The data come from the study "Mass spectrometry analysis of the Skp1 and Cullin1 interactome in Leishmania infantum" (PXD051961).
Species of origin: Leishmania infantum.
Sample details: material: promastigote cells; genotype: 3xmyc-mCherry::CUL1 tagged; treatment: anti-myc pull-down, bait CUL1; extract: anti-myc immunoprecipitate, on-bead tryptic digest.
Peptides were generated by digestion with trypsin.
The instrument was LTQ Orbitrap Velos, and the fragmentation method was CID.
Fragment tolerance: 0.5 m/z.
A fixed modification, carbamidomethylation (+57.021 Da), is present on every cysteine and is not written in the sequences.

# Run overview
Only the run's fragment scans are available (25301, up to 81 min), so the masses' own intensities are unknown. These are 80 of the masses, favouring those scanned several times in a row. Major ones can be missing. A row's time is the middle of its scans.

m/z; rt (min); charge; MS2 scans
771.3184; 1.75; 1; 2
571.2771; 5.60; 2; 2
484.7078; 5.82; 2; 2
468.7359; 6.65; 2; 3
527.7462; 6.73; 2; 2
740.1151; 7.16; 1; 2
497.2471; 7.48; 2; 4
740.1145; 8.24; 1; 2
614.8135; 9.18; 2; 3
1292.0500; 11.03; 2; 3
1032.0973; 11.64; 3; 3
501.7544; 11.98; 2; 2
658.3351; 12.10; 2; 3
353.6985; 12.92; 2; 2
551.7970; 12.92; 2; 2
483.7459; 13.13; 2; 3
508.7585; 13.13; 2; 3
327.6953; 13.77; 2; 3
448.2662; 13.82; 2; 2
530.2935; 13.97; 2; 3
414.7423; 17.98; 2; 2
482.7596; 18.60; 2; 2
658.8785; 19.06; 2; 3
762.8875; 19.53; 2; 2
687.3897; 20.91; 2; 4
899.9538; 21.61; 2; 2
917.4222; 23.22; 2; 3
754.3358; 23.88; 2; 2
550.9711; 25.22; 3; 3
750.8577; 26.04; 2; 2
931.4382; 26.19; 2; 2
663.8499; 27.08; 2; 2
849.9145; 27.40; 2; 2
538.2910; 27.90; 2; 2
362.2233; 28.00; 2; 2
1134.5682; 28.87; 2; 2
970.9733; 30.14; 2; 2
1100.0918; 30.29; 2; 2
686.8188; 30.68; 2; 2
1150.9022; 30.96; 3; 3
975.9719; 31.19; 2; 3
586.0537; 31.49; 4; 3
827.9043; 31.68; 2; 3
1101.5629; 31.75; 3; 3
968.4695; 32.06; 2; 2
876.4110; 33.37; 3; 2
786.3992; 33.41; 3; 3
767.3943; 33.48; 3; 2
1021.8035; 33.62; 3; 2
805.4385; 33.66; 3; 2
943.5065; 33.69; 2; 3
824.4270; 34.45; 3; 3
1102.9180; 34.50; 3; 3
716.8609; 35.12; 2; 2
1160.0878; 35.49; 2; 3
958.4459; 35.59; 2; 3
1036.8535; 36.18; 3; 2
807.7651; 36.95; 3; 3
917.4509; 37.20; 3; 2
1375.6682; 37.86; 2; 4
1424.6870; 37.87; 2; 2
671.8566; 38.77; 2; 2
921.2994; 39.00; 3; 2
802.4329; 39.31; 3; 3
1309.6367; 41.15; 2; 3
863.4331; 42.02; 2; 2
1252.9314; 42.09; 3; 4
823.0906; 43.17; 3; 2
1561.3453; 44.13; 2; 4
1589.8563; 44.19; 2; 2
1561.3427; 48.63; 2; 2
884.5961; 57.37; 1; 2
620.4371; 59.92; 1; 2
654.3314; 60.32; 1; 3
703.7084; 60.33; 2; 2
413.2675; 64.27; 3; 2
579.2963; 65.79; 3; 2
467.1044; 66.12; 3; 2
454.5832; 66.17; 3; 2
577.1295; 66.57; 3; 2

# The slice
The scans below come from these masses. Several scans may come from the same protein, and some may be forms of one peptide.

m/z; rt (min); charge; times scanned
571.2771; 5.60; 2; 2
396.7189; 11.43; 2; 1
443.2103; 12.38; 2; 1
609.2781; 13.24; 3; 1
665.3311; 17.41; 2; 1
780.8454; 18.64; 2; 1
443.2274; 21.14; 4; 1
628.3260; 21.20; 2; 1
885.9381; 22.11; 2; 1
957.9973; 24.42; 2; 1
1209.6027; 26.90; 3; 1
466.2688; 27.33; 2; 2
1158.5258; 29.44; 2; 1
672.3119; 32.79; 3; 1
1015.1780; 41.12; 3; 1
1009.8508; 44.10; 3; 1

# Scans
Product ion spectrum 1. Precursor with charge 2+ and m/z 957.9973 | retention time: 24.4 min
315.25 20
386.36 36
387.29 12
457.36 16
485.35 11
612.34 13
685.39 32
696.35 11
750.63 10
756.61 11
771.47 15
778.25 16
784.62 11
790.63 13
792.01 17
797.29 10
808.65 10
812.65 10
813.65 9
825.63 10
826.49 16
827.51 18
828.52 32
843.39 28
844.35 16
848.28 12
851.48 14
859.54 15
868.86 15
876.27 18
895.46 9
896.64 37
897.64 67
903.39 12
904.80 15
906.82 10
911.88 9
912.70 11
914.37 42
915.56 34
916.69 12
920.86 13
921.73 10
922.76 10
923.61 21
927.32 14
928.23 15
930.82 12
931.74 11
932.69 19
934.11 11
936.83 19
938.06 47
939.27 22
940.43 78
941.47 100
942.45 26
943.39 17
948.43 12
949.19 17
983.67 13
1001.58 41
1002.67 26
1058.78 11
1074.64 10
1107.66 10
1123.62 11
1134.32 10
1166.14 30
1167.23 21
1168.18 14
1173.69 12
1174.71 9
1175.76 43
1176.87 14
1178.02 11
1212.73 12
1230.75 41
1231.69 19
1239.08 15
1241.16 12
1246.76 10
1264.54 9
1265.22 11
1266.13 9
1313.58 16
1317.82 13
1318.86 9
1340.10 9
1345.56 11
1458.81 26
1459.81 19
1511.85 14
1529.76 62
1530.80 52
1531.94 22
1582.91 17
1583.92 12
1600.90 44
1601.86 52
Plausible peptides:
#1 DVAAAVASGTASSAAEVAAPAK | 0.99
Annotated peaks: 315.25: y3, 386.36: y4, 387.29: y4 iso1, 457.36: y5, 685.39: y7 or b8, 756.61: y8, 827.51: y9, 843.39: b10, 844.35: b10 iso1, 914.37: y10 or b11, 949.19: precursor-H2O 2+, 983.67: b12-H2O or y11-H2O, 1001.58: y11, 1002.67: y11 iso1, 1173.69: y13, 1174.71: y13 iso1, 1212.73: b15-H2O or y14-H2O, 1230.75: y14, 1231.69: y14 iso1, 1317.82: y15, 1318.86: y15 iso1, 1458.81: b17, 1459.81: b17 iso1, 1511.85: b18-H2O, 1529.76: b18, 1530.80: b18 iso1, 1582.91: b19-H2O, 1583.92: b19-H2O iso1, 1600.90: b19, 1601.86: b19 iso1

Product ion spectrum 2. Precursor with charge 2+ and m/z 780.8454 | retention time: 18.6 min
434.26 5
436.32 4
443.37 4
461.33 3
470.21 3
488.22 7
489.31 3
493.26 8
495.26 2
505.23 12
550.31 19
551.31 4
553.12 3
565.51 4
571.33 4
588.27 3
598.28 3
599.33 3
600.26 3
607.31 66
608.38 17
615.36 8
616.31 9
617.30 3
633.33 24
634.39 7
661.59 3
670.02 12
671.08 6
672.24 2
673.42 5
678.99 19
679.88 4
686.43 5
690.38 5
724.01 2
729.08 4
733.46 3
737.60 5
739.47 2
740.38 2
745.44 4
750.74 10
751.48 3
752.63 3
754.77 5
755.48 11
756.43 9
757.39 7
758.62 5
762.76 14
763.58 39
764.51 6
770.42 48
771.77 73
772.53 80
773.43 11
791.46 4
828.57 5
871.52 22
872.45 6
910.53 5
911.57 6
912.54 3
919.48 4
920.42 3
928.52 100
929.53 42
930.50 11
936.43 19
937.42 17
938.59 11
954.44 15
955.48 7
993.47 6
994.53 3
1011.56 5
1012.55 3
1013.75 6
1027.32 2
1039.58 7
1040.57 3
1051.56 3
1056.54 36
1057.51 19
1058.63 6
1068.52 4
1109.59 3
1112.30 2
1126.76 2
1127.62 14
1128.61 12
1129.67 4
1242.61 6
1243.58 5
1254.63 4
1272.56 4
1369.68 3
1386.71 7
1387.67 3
Plausible peptides:
#1 GFNDAQGTYGGGFNR | 0.99
Annotated peaks: 434.26: b4, 436.32: y3, 488.22: b5-NH3, 489.31: b5-NH3 iso1, 493.26: y4, 505.23: b5, 550.31: y5, 551.31: y5 iso1, 607.31: y6, 608.38: y6 iso1, 615.36: b6-H2O, 616.31: b6-NH3, 617.30: b6-NH3 iso1, 633.33: b6, 634.39: b6 iso1, 670.02: y13-H2O 2+, 678.99: y13 2+, 690.38: b7, 770.42: y7, 771.77: precursor-H2O 2+, 791.46: b8, 871.52: y8, 872.45: y8 iso1, 910.53: y9-H2O, 928.52: y9, 929.53: y9 iso1, 936.43: b9-H2O, 954.44: b9, 955.48: b9 iso1, 993.47: b10-H2O, 1011.56: b10, 1012.55: b10 iso1, 1051.56: b11-NH3, 1056.54: y10, 1057.51: y10 iso1, 1068.52: b11, 1109.59: y11-H2O, 1127.62: y11, 1128.61: y11 iso1, 1242.61: y12, 1243.58: y12 iso1, 1254.63: b13-H2O, 1272.56: b13, 1369.68: b14-NH3, 1386.71: b14, 1387.67: b14 iso1

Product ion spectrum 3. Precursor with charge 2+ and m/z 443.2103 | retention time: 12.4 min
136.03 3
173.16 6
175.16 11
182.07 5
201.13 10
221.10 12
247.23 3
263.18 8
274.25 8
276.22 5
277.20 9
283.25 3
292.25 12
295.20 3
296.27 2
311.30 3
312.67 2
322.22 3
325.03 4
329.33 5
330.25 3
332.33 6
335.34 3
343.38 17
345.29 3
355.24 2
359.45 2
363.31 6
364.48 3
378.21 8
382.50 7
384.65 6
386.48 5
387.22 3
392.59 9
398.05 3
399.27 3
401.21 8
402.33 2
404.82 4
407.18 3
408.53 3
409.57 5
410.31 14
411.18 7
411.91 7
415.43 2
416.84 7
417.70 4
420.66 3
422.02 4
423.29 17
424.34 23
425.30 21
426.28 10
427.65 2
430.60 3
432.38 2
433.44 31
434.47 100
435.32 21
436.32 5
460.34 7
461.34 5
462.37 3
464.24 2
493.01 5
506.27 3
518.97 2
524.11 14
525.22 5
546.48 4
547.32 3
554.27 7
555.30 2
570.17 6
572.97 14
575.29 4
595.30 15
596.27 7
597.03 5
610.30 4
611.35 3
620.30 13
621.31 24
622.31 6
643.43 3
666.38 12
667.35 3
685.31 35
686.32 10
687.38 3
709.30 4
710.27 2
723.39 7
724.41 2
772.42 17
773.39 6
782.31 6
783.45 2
Plausible peptides:
#1 LSDM(+15.99)FTR | 0.98
Annotated peaks: 173.16: a2, 175.16: y1, 201.13: b2, 276.22: y2, 343.38: y5 2+, 423.29: y3, 434.47: precursor-H2O 2+, 610.30: b5, 685.31: y5, 686.32: y5 iso1, 772.42: y6, 773.39: y6 iso1

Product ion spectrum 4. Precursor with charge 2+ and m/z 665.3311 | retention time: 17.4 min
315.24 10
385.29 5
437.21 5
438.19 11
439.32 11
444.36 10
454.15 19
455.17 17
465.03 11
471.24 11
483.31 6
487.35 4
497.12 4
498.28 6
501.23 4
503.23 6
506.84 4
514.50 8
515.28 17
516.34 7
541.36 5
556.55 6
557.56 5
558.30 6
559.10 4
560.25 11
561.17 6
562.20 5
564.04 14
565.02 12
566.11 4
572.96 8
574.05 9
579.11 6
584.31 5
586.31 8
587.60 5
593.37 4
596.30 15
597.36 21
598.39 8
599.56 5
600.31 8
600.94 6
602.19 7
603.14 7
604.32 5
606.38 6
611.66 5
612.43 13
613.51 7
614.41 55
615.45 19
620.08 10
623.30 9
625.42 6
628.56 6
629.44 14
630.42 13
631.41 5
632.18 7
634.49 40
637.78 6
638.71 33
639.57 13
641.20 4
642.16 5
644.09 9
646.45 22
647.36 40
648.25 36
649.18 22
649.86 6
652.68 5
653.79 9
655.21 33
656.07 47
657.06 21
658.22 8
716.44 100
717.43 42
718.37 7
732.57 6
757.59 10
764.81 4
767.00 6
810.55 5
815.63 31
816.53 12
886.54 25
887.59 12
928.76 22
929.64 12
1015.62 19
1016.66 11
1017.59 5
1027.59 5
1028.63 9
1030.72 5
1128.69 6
Plausible peptides:
#1 NSLEAVPEEDVK | 0.90
Annotated peaks: 315.24: b3, 444.36: b4, 487.35: a5, 498.28: b5-NH3, 515.28: b5, 516.34: b5 iso1, 596.30: b6-H2O, 597.36: b6-NH3, 598.39: b6-NH3 iso1, 614.41: b6, 615.45: b6 iso1, 656.07: precursor-H2O 2+, 716.44: y6, 717.43: y6 iso1, 815.63: y7, 816.53: y7 iso1, 886.54: y8, 887.59: y8 iso1, 1015.62: y9, 1016.66: y9 iso1, 1128.69: y10

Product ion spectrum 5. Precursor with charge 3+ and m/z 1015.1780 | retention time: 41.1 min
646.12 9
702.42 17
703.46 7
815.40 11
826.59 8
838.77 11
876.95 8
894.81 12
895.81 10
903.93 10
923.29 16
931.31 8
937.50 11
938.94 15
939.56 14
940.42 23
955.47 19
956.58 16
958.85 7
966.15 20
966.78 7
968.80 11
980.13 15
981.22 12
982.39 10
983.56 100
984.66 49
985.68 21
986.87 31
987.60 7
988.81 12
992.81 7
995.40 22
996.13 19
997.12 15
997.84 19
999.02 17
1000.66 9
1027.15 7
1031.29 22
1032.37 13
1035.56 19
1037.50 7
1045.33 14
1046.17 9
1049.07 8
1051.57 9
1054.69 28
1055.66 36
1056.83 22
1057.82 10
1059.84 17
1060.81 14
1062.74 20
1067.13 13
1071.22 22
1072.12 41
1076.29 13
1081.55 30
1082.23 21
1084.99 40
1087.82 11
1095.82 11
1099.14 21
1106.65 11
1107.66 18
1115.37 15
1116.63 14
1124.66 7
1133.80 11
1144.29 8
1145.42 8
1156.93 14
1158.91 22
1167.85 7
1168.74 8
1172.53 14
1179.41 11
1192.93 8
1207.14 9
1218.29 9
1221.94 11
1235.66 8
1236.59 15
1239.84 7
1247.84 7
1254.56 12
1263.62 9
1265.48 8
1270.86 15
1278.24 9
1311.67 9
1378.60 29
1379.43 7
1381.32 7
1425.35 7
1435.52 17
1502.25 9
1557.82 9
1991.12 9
Plausible peptides:
#1 VSITPNDVEPAESFATM(+15.99)ALAPALAENVNR | 0.90
Annotated peaks: 702.42: y6, 703.46: y6 iso1, 815.40: y7, 826.59: b8, 937.50: b9-H2O, 938.94: b18 2+, 955.47: b9, 983.56: y9, 984.66: y9 iso1, 986.87: b19-H2O 2+, 987.60: y19-H2O 2+, 995.40: b19 2+, 1031.29: b20 2+, 1035.56: b10-NH3, 1037.50: y10-NH3, 1045.33: y20 2+, 1054.69: y10, 1115.37: b22 2+, 1167.85: y11, 1207.14: b24 2+, 1235.66: b12-NH3, 1378.60: b27 2+, 1435.52: b28 2+, 1557.82: y15 or b15

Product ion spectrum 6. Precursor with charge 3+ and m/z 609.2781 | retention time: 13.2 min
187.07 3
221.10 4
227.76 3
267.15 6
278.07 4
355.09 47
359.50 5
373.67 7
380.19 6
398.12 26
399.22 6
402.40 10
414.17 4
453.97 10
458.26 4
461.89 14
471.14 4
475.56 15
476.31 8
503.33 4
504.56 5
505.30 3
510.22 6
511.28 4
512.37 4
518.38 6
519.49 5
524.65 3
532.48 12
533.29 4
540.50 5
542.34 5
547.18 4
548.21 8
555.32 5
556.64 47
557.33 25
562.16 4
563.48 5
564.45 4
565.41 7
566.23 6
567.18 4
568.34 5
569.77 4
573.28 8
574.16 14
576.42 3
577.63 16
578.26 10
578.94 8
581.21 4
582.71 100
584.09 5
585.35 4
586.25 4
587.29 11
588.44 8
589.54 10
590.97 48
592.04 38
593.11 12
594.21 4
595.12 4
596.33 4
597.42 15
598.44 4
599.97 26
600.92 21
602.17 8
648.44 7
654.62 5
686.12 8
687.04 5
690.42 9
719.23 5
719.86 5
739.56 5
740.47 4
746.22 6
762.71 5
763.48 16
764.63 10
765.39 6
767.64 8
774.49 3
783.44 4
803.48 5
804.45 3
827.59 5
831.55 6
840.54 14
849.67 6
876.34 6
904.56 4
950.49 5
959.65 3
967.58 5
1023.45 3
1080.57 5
Plausible peptides:
#1 RCHEYGFLDEEKDK | 0.99
Annotated peaks: 355.09: b8 3+ or y9-H2O 3+, 402.40: b6 2+, 453.97: b3, 475.56: b7 2+, 532.48: b8 2+, 557.33: y13 3+, 648.44: y5, 763.48: y6, 764.63: y6 iso1, 840.54: b13 2+, 876.34: y7, 950.49: b7, 1023.45: y8, 1080.57: y9

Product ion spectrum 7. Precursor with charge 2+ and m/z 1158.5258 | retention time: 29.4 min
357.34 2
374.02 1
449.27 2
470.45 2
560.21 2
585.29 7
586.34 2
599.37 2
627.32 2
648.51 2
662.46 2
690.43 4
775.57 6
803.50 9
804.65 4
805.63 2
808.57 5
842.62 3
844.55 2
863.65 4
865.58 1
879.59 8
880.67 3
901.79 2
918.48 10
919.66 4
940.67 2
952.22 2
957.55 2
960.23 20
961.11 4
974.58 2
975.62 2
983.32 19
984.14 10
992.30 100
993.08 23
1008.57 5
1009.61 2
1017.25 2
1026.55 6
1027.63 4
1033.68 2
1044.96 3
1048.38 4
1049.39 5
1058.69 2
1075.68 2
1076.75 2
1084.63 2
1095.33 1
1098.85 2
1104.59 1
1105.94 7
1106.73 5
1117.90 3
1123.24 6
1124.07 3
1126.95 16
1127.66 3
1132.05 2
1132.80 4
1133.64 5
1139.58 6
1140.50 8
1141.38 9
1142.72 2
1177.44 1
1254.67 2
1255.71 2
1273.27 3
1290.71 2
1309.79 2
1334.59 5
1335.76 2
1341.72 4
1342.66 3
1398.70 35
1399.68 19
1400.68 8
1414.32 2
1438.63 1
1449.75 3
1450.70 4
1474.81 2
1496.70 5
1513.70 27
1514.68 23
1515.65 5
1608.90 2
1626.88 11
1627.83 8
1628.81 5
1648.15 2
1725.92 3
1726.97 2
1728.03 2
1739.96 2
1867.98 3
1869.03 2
Plausible peptides:
#1 YGIPCVLN(+0.98)GSDLM(+15.99)ACAQTGSGK | 0.98
Annotated peaks: 449.27: y5, 662.46: a6, 690.43: b6, 775.57: a7, 803.50: b7, 804.65: b7 iso1, 808.57: y8, 863.65: y17 2+, 879.59: y9, 880.67: y9 iso1, 918.48: b8, 919.66: b8 iso1, 957.55: b9-H2O, 992.30: y19 2+, 1008.57: y10-H2O, 1009.61: y10-H2O iso1, 1026.55: y10, 1027.63: y10 iso1, 1139.58: y11, 1254.67: y12, 1255.71: y12 iso1, 1290.71: b12, 1341.72: y13, 1342.66: y13 iso1, 1398.70: y14, 1399.68: y14 iso1, 1496.70: y15-NH3, 1513.70: y15, 1514.68: y15 iso1, 1608.90: y16-H2O, 1626.88: y16, 1627.83: y16 iso1, 1725.92: y17, 1726.97: y17 iso1, 1739.96: b16, 1867.98: b17, 1869.03: b17 iso1

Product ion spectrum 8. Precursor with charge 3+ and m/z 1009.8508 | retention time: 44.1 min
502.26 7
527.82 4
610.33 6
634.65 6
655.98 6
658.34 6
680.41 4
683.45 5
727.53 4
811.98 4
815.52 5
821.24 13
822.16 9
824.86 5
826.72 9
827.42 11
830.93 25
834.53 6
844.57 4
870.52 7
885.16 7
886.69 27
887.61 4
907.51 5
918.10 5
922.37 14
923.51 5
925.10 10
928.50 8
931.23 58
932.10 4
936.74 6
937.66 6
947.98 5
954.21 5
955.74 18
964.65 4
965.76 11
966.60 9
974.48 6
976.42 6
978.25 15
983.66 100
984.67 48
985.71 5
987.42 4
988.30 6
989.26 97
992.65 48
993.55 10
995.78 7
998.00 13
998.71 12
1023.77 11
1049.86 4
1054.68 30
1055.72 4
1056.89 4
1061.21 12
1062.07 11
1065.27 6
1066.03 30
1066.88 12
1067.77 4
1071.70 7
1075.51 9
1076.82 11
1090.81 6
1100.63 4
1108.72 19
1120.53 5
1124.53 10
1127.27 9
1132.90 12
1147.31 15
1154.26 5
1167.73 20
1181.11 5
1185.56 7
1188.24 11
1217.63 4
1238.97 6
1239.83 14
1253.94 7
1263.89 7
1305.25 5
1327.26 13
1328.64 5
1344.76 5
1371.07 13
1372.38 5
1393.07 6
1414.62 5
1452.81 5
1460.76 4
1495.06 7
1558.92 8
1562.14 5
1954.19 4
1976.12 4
Compared with scan 5, this peptide measures about 15.98 Da lighter. Recurring here: that scan's y7, y9, y10 and y11. Shifted by that mass, divided by the ion's charge: scan 5's b18 2+ to 931.23.
Plausible peptides:
#1 VSITPNDVEPAESFATMALAPALAENVNR | 0.90
Annotated peaks: 815.52: y7, 821.24: b16-H2O 2+, 886.69: y8 or b17-H2O 2+, 931.23: b18 2+, 983.66: y9, 984.67: y9 iso1, 1054.68: y10, 1055.72: y10 iso1, 1071.70: b21 2+, 1167.73: y11, 1263.89: b25 2+, 1305.25: y25-H2O 2+, 1976.12: y19

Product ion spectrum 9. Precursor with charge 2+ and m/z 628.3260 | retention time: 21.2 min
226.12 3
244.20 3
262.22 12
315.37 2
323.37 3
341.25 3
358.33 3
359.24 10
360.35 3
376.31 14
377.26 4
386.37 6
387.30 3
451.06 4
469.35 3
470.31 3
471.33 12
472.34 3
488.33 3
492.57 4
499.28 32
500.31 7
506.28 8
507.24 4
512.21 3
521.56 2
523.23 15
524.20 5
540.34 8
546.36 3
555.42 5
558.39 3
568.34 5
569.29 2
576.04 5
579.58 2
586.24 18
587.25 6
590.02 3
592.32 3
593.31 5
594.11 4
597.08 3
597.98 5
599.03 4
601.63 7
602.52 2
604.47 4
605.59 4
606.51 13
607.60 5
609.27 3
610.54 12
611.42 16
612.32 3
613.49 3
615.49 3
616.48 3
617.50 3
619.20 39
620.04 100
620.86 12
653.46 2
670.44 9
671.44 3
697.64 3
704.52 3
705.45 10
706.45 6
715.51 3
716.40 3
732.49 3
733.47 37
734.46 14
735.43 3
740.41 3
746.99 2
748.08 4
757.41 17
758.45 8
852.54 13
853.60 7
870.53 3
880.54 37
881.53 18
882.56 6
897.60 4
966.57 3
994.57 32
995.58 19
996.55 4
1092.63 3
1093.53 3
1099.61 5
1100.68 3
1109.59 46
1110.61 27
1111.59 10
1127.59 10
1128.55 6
Plausible peptides:
#1 RGTAISFFNDK | 0.99
Annotated peaks: 244.20: y2-H2O, 262.22: y2, 315.37: b3, 359.24: y3-NH3, 360.35: y3-NH3 iso1, 376.31: y3, 377.26: y3 iso1, 386.37: b4, 471.33: y8 2+ or a5, 499.28: b5, 500.31: b5 iso1, 506.28: y4-NH3, 523.23: y4, 524.20: y4 iso1, 568.34: b6-H2O, 586.24: b6, 587.25: b6 iso1, 619.20: precursor-H2O 2+, 670.44: y5, 671.44: y5 iso1, 705.45: a7, 715.51: b7-H2O, 733.47: b7, 734.46: b7 iso1, 740.41: y6-NH3, 757.41: y6, 758.45: y6 iso1, 852.54: a8 or y7-H2O, 870.53: y7, 880.54: b8, 881.53: b8 iso1, 966.57: a9, 994.57: b9, 995.58: b9 iso1, 1092.63: b10-NH3, 1099.61: y10, 1100.68: y10 iso1, 1109.59: b10, 1110.61: b10 iso1

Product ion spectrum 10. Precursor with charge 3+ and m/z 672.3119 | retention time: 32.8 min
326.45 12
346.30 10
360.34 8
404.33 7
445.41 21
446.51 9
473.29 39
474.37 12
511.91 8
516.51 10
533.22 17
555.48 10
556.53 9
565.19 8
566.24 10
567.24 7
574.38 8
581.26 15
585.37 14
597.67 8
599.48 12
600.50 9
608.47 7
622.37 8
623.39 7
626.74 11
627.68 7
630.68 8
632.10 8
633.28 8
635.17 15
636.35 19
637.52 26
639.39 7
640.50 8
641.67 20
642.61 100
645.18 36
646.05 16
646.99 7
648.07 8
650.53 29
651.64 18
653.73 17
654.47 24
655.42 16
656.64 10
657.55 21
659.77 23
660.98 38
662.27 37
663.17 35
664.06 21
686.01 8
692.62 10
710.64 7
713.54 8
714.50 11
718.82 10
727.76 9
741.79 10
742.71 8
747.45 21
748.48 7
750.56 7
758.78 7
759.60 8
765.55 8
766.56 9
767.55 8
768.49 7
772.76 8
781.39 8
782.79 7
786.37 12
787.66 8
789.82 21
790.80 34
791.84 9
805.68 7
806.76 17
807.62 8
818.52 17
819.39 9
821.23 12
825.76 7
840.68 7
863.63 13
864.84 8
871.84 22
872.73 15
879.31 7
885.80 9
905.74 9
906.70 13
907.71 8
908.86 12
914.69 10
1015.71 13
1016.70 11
Plausible peptides:
#1 DFKPFDGVSGFADVENDR | 0.99
Annotated peaks: 511.91: y9 2+, 533.22: y4, 555.48: y10 2+, 599.48: b11 2+, 635.17: b12 2+ or b5, 692.62: b13 2+, 747.45: y6, 748.48: y6 iso1, 750.56: b6, 806.76: b15 2+, 818.52: y7, 819.39: y7 iso1, 863.63: b16 2+

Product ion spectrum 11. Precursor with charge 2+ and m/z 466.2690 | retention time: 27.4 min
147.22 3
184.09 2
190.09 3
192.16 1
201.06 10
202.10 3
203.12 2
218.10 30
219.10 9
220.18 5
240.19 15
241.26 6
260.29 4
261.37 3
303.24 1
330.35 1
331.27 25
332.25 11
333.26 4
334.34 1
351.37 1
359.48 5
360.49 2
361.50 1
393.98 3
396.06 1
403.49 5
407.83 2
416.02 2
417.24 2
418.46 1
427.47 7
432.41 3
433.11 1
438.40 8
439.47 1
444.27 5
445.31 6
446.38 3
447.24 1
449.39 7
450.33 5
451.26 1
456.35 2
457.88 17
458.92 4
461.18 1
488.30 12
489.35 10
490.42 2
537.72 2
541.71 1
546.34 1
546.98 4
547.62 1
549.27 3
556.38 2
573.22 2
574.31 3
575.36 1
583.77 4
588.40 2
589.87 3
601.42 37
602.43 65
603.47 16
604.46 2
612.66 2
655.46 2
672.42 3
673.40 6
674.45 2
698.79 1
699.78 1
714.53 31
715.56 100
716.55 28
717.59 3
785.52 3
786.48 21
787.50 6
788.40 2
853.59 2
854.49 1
Plausible peptides:
#1 GCLLEVLK | 0.99
Annotated peaks: 147.22: y1, 190.09: a2, 201.06: b2-NH3, 218.10: b2, 260.29: y2, 331.27: b3, 444.27: b4, 488.30: y4, 601.42: y5, 672.42: b6, 714.53: y6, 785.52: b7

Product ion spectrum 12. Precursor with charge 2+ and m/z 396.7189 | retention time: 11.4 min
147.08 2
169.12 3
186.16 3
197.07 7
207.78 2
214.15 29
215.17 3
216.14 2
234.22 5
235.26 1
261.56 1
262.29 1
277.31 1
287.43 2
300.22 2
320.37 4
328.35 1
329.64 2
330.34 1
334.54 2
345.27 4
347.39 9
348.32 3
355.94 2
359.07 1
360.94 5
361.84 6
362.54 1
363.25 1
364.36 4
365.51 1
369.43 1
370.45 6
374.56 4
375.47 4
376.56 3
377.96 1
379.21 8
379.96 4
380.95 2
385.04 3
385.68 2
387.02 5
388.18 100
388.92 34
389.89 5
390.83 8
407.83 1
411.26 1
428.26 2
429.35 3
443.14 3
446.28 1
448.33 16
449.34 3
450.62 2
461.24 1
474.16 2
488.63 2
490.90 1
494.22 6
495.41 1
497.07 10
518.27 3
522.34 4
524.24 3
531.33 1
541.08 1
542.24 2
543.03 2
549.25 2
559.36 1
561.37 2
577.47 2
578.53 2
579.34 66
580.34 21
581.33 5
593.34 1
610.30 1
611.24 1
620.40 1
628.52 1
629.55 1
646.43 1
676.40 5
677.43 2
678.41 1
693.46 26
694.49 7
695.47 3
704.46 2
Plausible peptides:
#1 VNMTLSK | 0.90
Annotated peaks: 147.08: y1, 186.16: a2, 197.07: b2-NH3, 214.15: b2, 234.22: y2, 345.27: b3, 347.39: y3 or y6 2+, 388.18: precursor-H2O 2+, 448.33: y4, 449.34: y4 iso1, 542.24: b5-NH3, 579.34: y5, 580.34: y5 iso1, 676.40: y6-NH3, 677.43: y6-NH3 iso1, 693.46: y6, 694.49: y6 iso1

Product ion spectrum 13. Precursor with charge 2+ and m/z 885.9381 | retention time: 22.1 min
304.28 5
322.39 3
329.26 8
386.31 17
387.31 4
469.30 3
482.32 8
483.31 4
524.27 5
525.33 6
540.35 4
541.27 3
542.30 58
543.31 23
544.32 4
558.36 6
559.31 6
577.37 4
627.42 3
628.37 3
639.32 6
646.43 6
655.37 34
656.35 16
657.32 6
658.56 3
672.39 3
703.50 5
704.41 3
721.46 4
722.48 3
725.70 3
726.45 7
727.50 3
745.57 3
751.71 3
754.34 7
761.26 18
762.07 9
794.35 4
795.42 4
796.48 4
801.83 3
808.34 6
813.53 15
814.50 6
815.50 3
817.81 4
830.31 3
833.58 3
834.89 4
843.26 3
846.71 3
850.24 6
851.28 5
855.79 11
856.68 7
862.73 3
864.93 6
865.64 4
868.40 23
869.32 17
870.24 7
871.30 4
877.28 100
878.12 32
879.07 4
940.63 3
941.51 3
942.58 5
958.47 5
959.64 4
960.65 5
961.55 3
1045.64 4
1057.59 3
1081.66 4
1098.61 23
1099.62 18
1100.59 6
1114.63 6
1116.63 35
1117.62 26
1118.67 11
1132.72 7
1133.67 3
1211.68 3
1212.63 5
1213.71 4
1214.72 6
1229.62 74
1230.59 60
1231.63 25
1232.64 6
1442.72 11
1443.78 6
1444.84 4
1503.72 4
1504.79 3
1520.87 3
Plausible peptides:
#1 HIAFADASPFGN(+0.98)GRPGR | 0.99
Annotated peaks: 304.28: b3-H2O, 329.26: y3, 469.30: b4, 525.33: y5-NH3, 540.35: b5, 542.30: y5, 543.31: y5 iso1, 627.42: a6, 655.37: b6, 656.35: b6 iso1, 726.45: b7, 727.50: b7 iso1, 761.26: y15 2+, 795.42: b8-H2O, 813.53: b8, 814.50: b8 iso1, 877.28: precursor-H2O 2+, 941.51: y9-NH3, 958.47: y9, 959.64: y9 iso1, 1045.64: y10, 1057.59: b10, 1098.61: y11-H2O, 1114.63: b11, 1116.63: y11, 1117.62: y11 iso1, 1211.68: b12-H2O, 1212.63: b12-NH3, 1229.62: b12, 1230.59: b12 iso1, 1231.63: y12, 1232.64: y12 iso1, 1442.72: b14, 1443.78: b14 iso1, 1503.72: y15-NH3, 1504.79: y15-NH3 iso1, 1520.87: y15

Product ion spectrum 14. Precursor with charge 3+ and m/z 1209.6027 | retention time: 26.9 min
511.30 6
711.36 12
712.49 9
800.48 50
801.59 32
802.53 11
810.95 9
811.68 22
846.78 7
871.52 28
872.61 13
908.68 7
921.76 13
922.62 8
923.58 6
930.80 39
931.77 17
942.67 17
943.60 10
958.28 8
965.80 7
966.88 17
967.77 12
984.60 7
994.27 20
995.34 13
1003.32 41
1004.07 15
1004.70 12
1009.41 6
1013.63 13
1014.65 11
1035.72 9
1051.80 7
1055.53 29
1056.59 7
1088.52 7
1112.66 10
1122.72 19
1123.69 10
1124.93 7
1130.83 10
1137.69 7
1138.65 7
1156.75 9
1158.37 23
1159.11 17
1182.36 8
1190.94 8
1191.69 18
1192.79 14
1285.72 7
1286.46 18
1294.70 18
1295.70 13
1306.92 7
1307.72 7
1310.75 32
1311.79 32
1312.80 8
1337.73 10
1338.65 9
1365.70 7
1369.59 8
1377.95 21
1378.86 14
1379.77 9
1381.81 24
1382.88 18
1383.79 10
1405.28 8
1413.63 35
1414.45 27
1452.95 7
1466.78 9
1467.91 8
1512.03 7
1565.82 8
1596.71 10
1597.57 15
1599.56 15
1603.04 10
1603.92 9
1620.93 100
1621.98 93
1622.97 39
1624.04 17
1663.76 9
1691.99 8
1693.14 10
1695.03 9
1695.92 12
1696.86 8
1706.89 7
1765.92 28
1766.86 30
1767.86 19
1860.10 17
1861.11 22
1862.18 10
Plausible peptides:
#1 NWKPEAEEAPAAAAEEAPAAPAAATPVAAAPVAVSGDR as its M+2 isotope | 0.50
#2 N(+0.98)WKPEAEEAPAAAAEEAPAAPAAATPVAAAPVAVSGDR as its M+1 isotope | 0.50
The extra dalton could be deamidation or an isotope peak.
Annotated peaks (top candidate): 800.48: y8, 801.59: y8 iso1, 810.95: y18 2+, 846.78: y19 2+, 871.52: y9, 872.61: y9 iso1, 930.80: y21 2+, 942.67: y10, 943.60: y10 iso1, 984.60: b8, 1003.32: b20 2+, 1013.63: y11, 1051.80: b21 2+, 1055.53: b9, 1056.59: b9 iso1, 1112.66: y12, 1122.72: b23 2+, 1130.83: y25 2+, 1158.37: b24 2+, 1191.69: y13-H2O, 1192.79: y13-H2O iso1, 1285.72: y29 2+, 1294.70: b12, 1295.70: b12 iso1, 1306.92: b27 2+, 1310.75: y14, 1311.79: y14 iso1, 1337.73: a13, 1365.70: b13, 1377.95: b29 2+, 1381.81: y15, 1382.88: y15 iso1, 1413.63: b30 2+, 1565.82: b15, 1620.93: y18, 1621.98: y18 iso1, 1691.99: y19, 1693.14: y19 iso1, 1765.92: b17, 1766.86: b17 iso1, 1860.10: y21, 1861.11: y21 iso1

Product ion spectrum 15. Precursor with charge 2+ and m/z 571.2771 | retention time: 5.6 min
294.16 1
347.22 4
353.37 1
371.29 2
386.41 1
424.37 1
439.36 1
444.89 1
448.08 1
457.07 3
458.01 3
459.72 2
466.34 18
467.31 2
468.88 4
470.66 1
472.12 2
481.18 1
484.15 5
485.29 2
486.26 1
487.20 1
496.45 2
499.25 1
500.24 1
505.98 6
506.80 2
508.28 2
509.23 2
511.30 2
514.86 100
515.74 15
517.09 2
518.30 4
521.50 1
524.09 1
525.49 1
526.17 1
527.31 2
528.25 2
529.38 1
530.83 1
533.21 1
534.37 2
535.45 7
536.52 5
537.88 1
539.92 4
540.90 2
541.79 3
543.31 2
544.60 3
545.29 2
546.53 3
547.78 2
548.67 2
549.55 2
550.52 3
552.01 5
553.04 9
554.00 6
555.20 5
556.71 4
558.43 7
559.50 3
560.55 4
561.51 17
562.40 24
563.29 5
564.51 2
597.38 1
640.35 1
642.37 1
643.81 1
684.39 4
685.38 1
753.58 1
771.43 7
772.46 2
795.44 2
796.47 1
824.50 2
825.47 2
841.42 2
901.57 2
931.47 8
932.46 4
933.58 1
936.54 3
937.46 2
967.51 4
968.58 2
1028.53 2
Plausible peptides:
#1 IPCSSIHGDR | 0.99
Annotated peaks: 347.22: y3, 371.29: b3, 466.34: y8 2+ or y4-H2O, 514.86: y9 2+, 562.40: precursor-H2O 2+, 684.39: y6, 685.38: y6 iso1, 771.43: y7, 772.46: y7 iso1, 795.44: b7, 796.47: b7 iso1, 824.50: a8, 931.47: y8, 932.46: y8 iso1, 967.51: b9, 968.58: b9 iso1

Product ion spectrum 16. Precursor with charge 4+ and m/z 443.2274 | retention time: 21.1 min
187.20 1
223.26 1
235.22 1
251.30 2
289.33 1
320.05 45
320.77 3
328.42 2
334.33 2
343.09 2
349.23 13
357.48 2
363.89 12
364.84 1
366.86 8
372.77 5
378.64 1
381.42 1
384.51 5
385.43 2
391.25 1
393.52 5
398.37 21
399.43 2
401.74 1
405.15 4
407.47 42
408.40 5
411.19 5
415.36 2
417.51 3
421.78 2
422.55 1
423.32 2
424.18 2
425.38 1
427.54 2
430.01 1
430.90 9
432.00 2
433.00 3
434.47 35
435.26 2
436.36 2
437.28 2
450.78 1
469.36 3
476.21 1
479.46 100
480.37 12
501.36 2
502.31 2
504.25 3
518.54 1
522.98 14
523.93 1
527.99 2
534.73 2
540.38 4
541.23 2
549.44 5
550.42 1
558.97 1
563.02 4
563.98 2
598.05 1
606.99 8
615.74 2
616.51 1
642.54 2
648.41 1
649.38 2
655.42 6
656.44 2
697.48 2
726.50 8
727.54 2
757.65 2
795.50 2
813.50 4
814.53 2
Relative to scan 13, this peptide measures about 0.98 Da lighter. Shared peaks include that scan's b4, b5, b6, b7 and b8.
Plausible peptides:
#1 HIAFADASPFGNGRPGR | 0.99
Annotated peaks: 320.05: y9 3+, 349.23: y10 3+, 363.89: b7 2+, 398.37: b8-H2O 2+, 407.47: b8 2+, 430.90: y8 2+, 469.36: b4, 479.46: y9 2+, 522.98: y10 2+, 540.38: b5, 541.23: b5 iso1, 655.42: b6, 726.50: b7, 727.54: b7 iso1, 813.50: b8, 814.53: b8 iso1

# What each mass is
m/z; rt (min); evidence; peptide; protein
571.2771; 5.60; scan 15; IPCSSIHGDR; Probable eukaryotic initiation factor 4A (A0A6L0XLA9)
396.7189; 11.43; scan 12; VNMTLSK; Small ribosomal subunit protein uS4 (A0A6L0XRV2)
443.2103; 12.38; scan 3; LSDM(+15.99)FTR; Probable eukaryotic initiation factor 4A (A0A6L0XLA9)
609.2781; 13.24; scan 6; RCHEYGFLDEEKDK; Small ribosomal subunit protein uS4 (A0A6L0XRV2)
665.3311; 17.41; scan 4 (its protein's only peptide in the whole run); NSLEAVPEEDVK; Nucleolar protein 56 (A0A6L0WJI7) (rests on one peptide)
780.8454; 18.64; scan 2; GFNDAQGTYGGGFNR; Probable eukaryotic initiation factor 4A (A0A6L0XLA9)
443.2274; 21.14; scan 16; HIAFADASPFGNGRPGR; Small ribosomal subunit protein uS4 (A0A6L0XRV2)
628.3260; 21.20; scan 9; RGTAISFFNDK; Probable eukaryotic initiation factor 4A (A0A6L0XLA9)
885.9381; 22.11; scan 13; HIAFADASPFGN(+0.98)GRPGR; Small ribosomal subunit protein uS4 (A0A6L0XRV2)
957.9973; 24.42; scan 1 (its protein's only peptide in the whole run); DVAAAVASGTASSAAEVAAPAK; Dihydrolipoamide acetyltransferase component of pyruvate dehydrogenase complex (A0A6L0XS81) (rests on one peptide)
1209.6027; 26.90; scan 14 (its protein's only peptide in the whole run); NWKPEAEEAPAAAAEEAPAAPAAATPVAAAPVAVSGDR as its M+2 isotope (uncertain); Dihydrolipoamide acetyltransferase component of pyruvate dehydrogenase complex (A0A6L0XS81) (rests on one peptide)
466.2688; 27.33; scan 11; GCLLEVLK; Probable eukaryotic initiation factor 4A (A0A6L0XLA9)
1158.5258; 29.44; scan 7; YGIPCVLN(+0.98)GSDLM(+15.99)ACAQTGSGK; Probable eukaryotic initiation factor 4A (A0A6L0XLA9)
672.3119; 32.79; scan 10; DFKPFDGVSGFADVENDR; Small ribosomal subunit protein mS29 (A4HV48)
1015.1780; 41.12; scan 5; VSITPNDVEPAESFATM(+15.99)ALAPALAENVNR; Probable eukaryotic initiation factor 4A (A0A6L0XLA9)
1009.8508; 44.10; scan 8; VSITPNDVEPAESFATMALAPALAENVNR; Probable eukaryotic initiation factor 4A (A0A6L0XLA9)

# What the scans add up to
- Scans 1 and 14: 2 peptides of Dihydrolipoamide acetyltransferase component of pyruvate dehydrogenase complex (LINF_360034400, A0A6L0XS81). These scans cover residues 110-147 and 182-203 of its 463 residues.
- Scans 2, 3, 5, 7, 8, 9, 11 and 15: 7 peptides of Probable eukaryotic initiation factor 4A (LINF_320009100, A0A6L0XLA9). These scans cover residues 49-63, 122-150, 162-183, 272-278, 376-383, 412-421 and 484-494 of its 614 residues.
- Scans 6, 12, 13 and 16: 3 peptides of Small ribosomal subunit protein uS4 (LINF_070012400, A0A6L0XRV2). These scans cover residues 44-50, 78-91 and 154-170 of its 190 residues.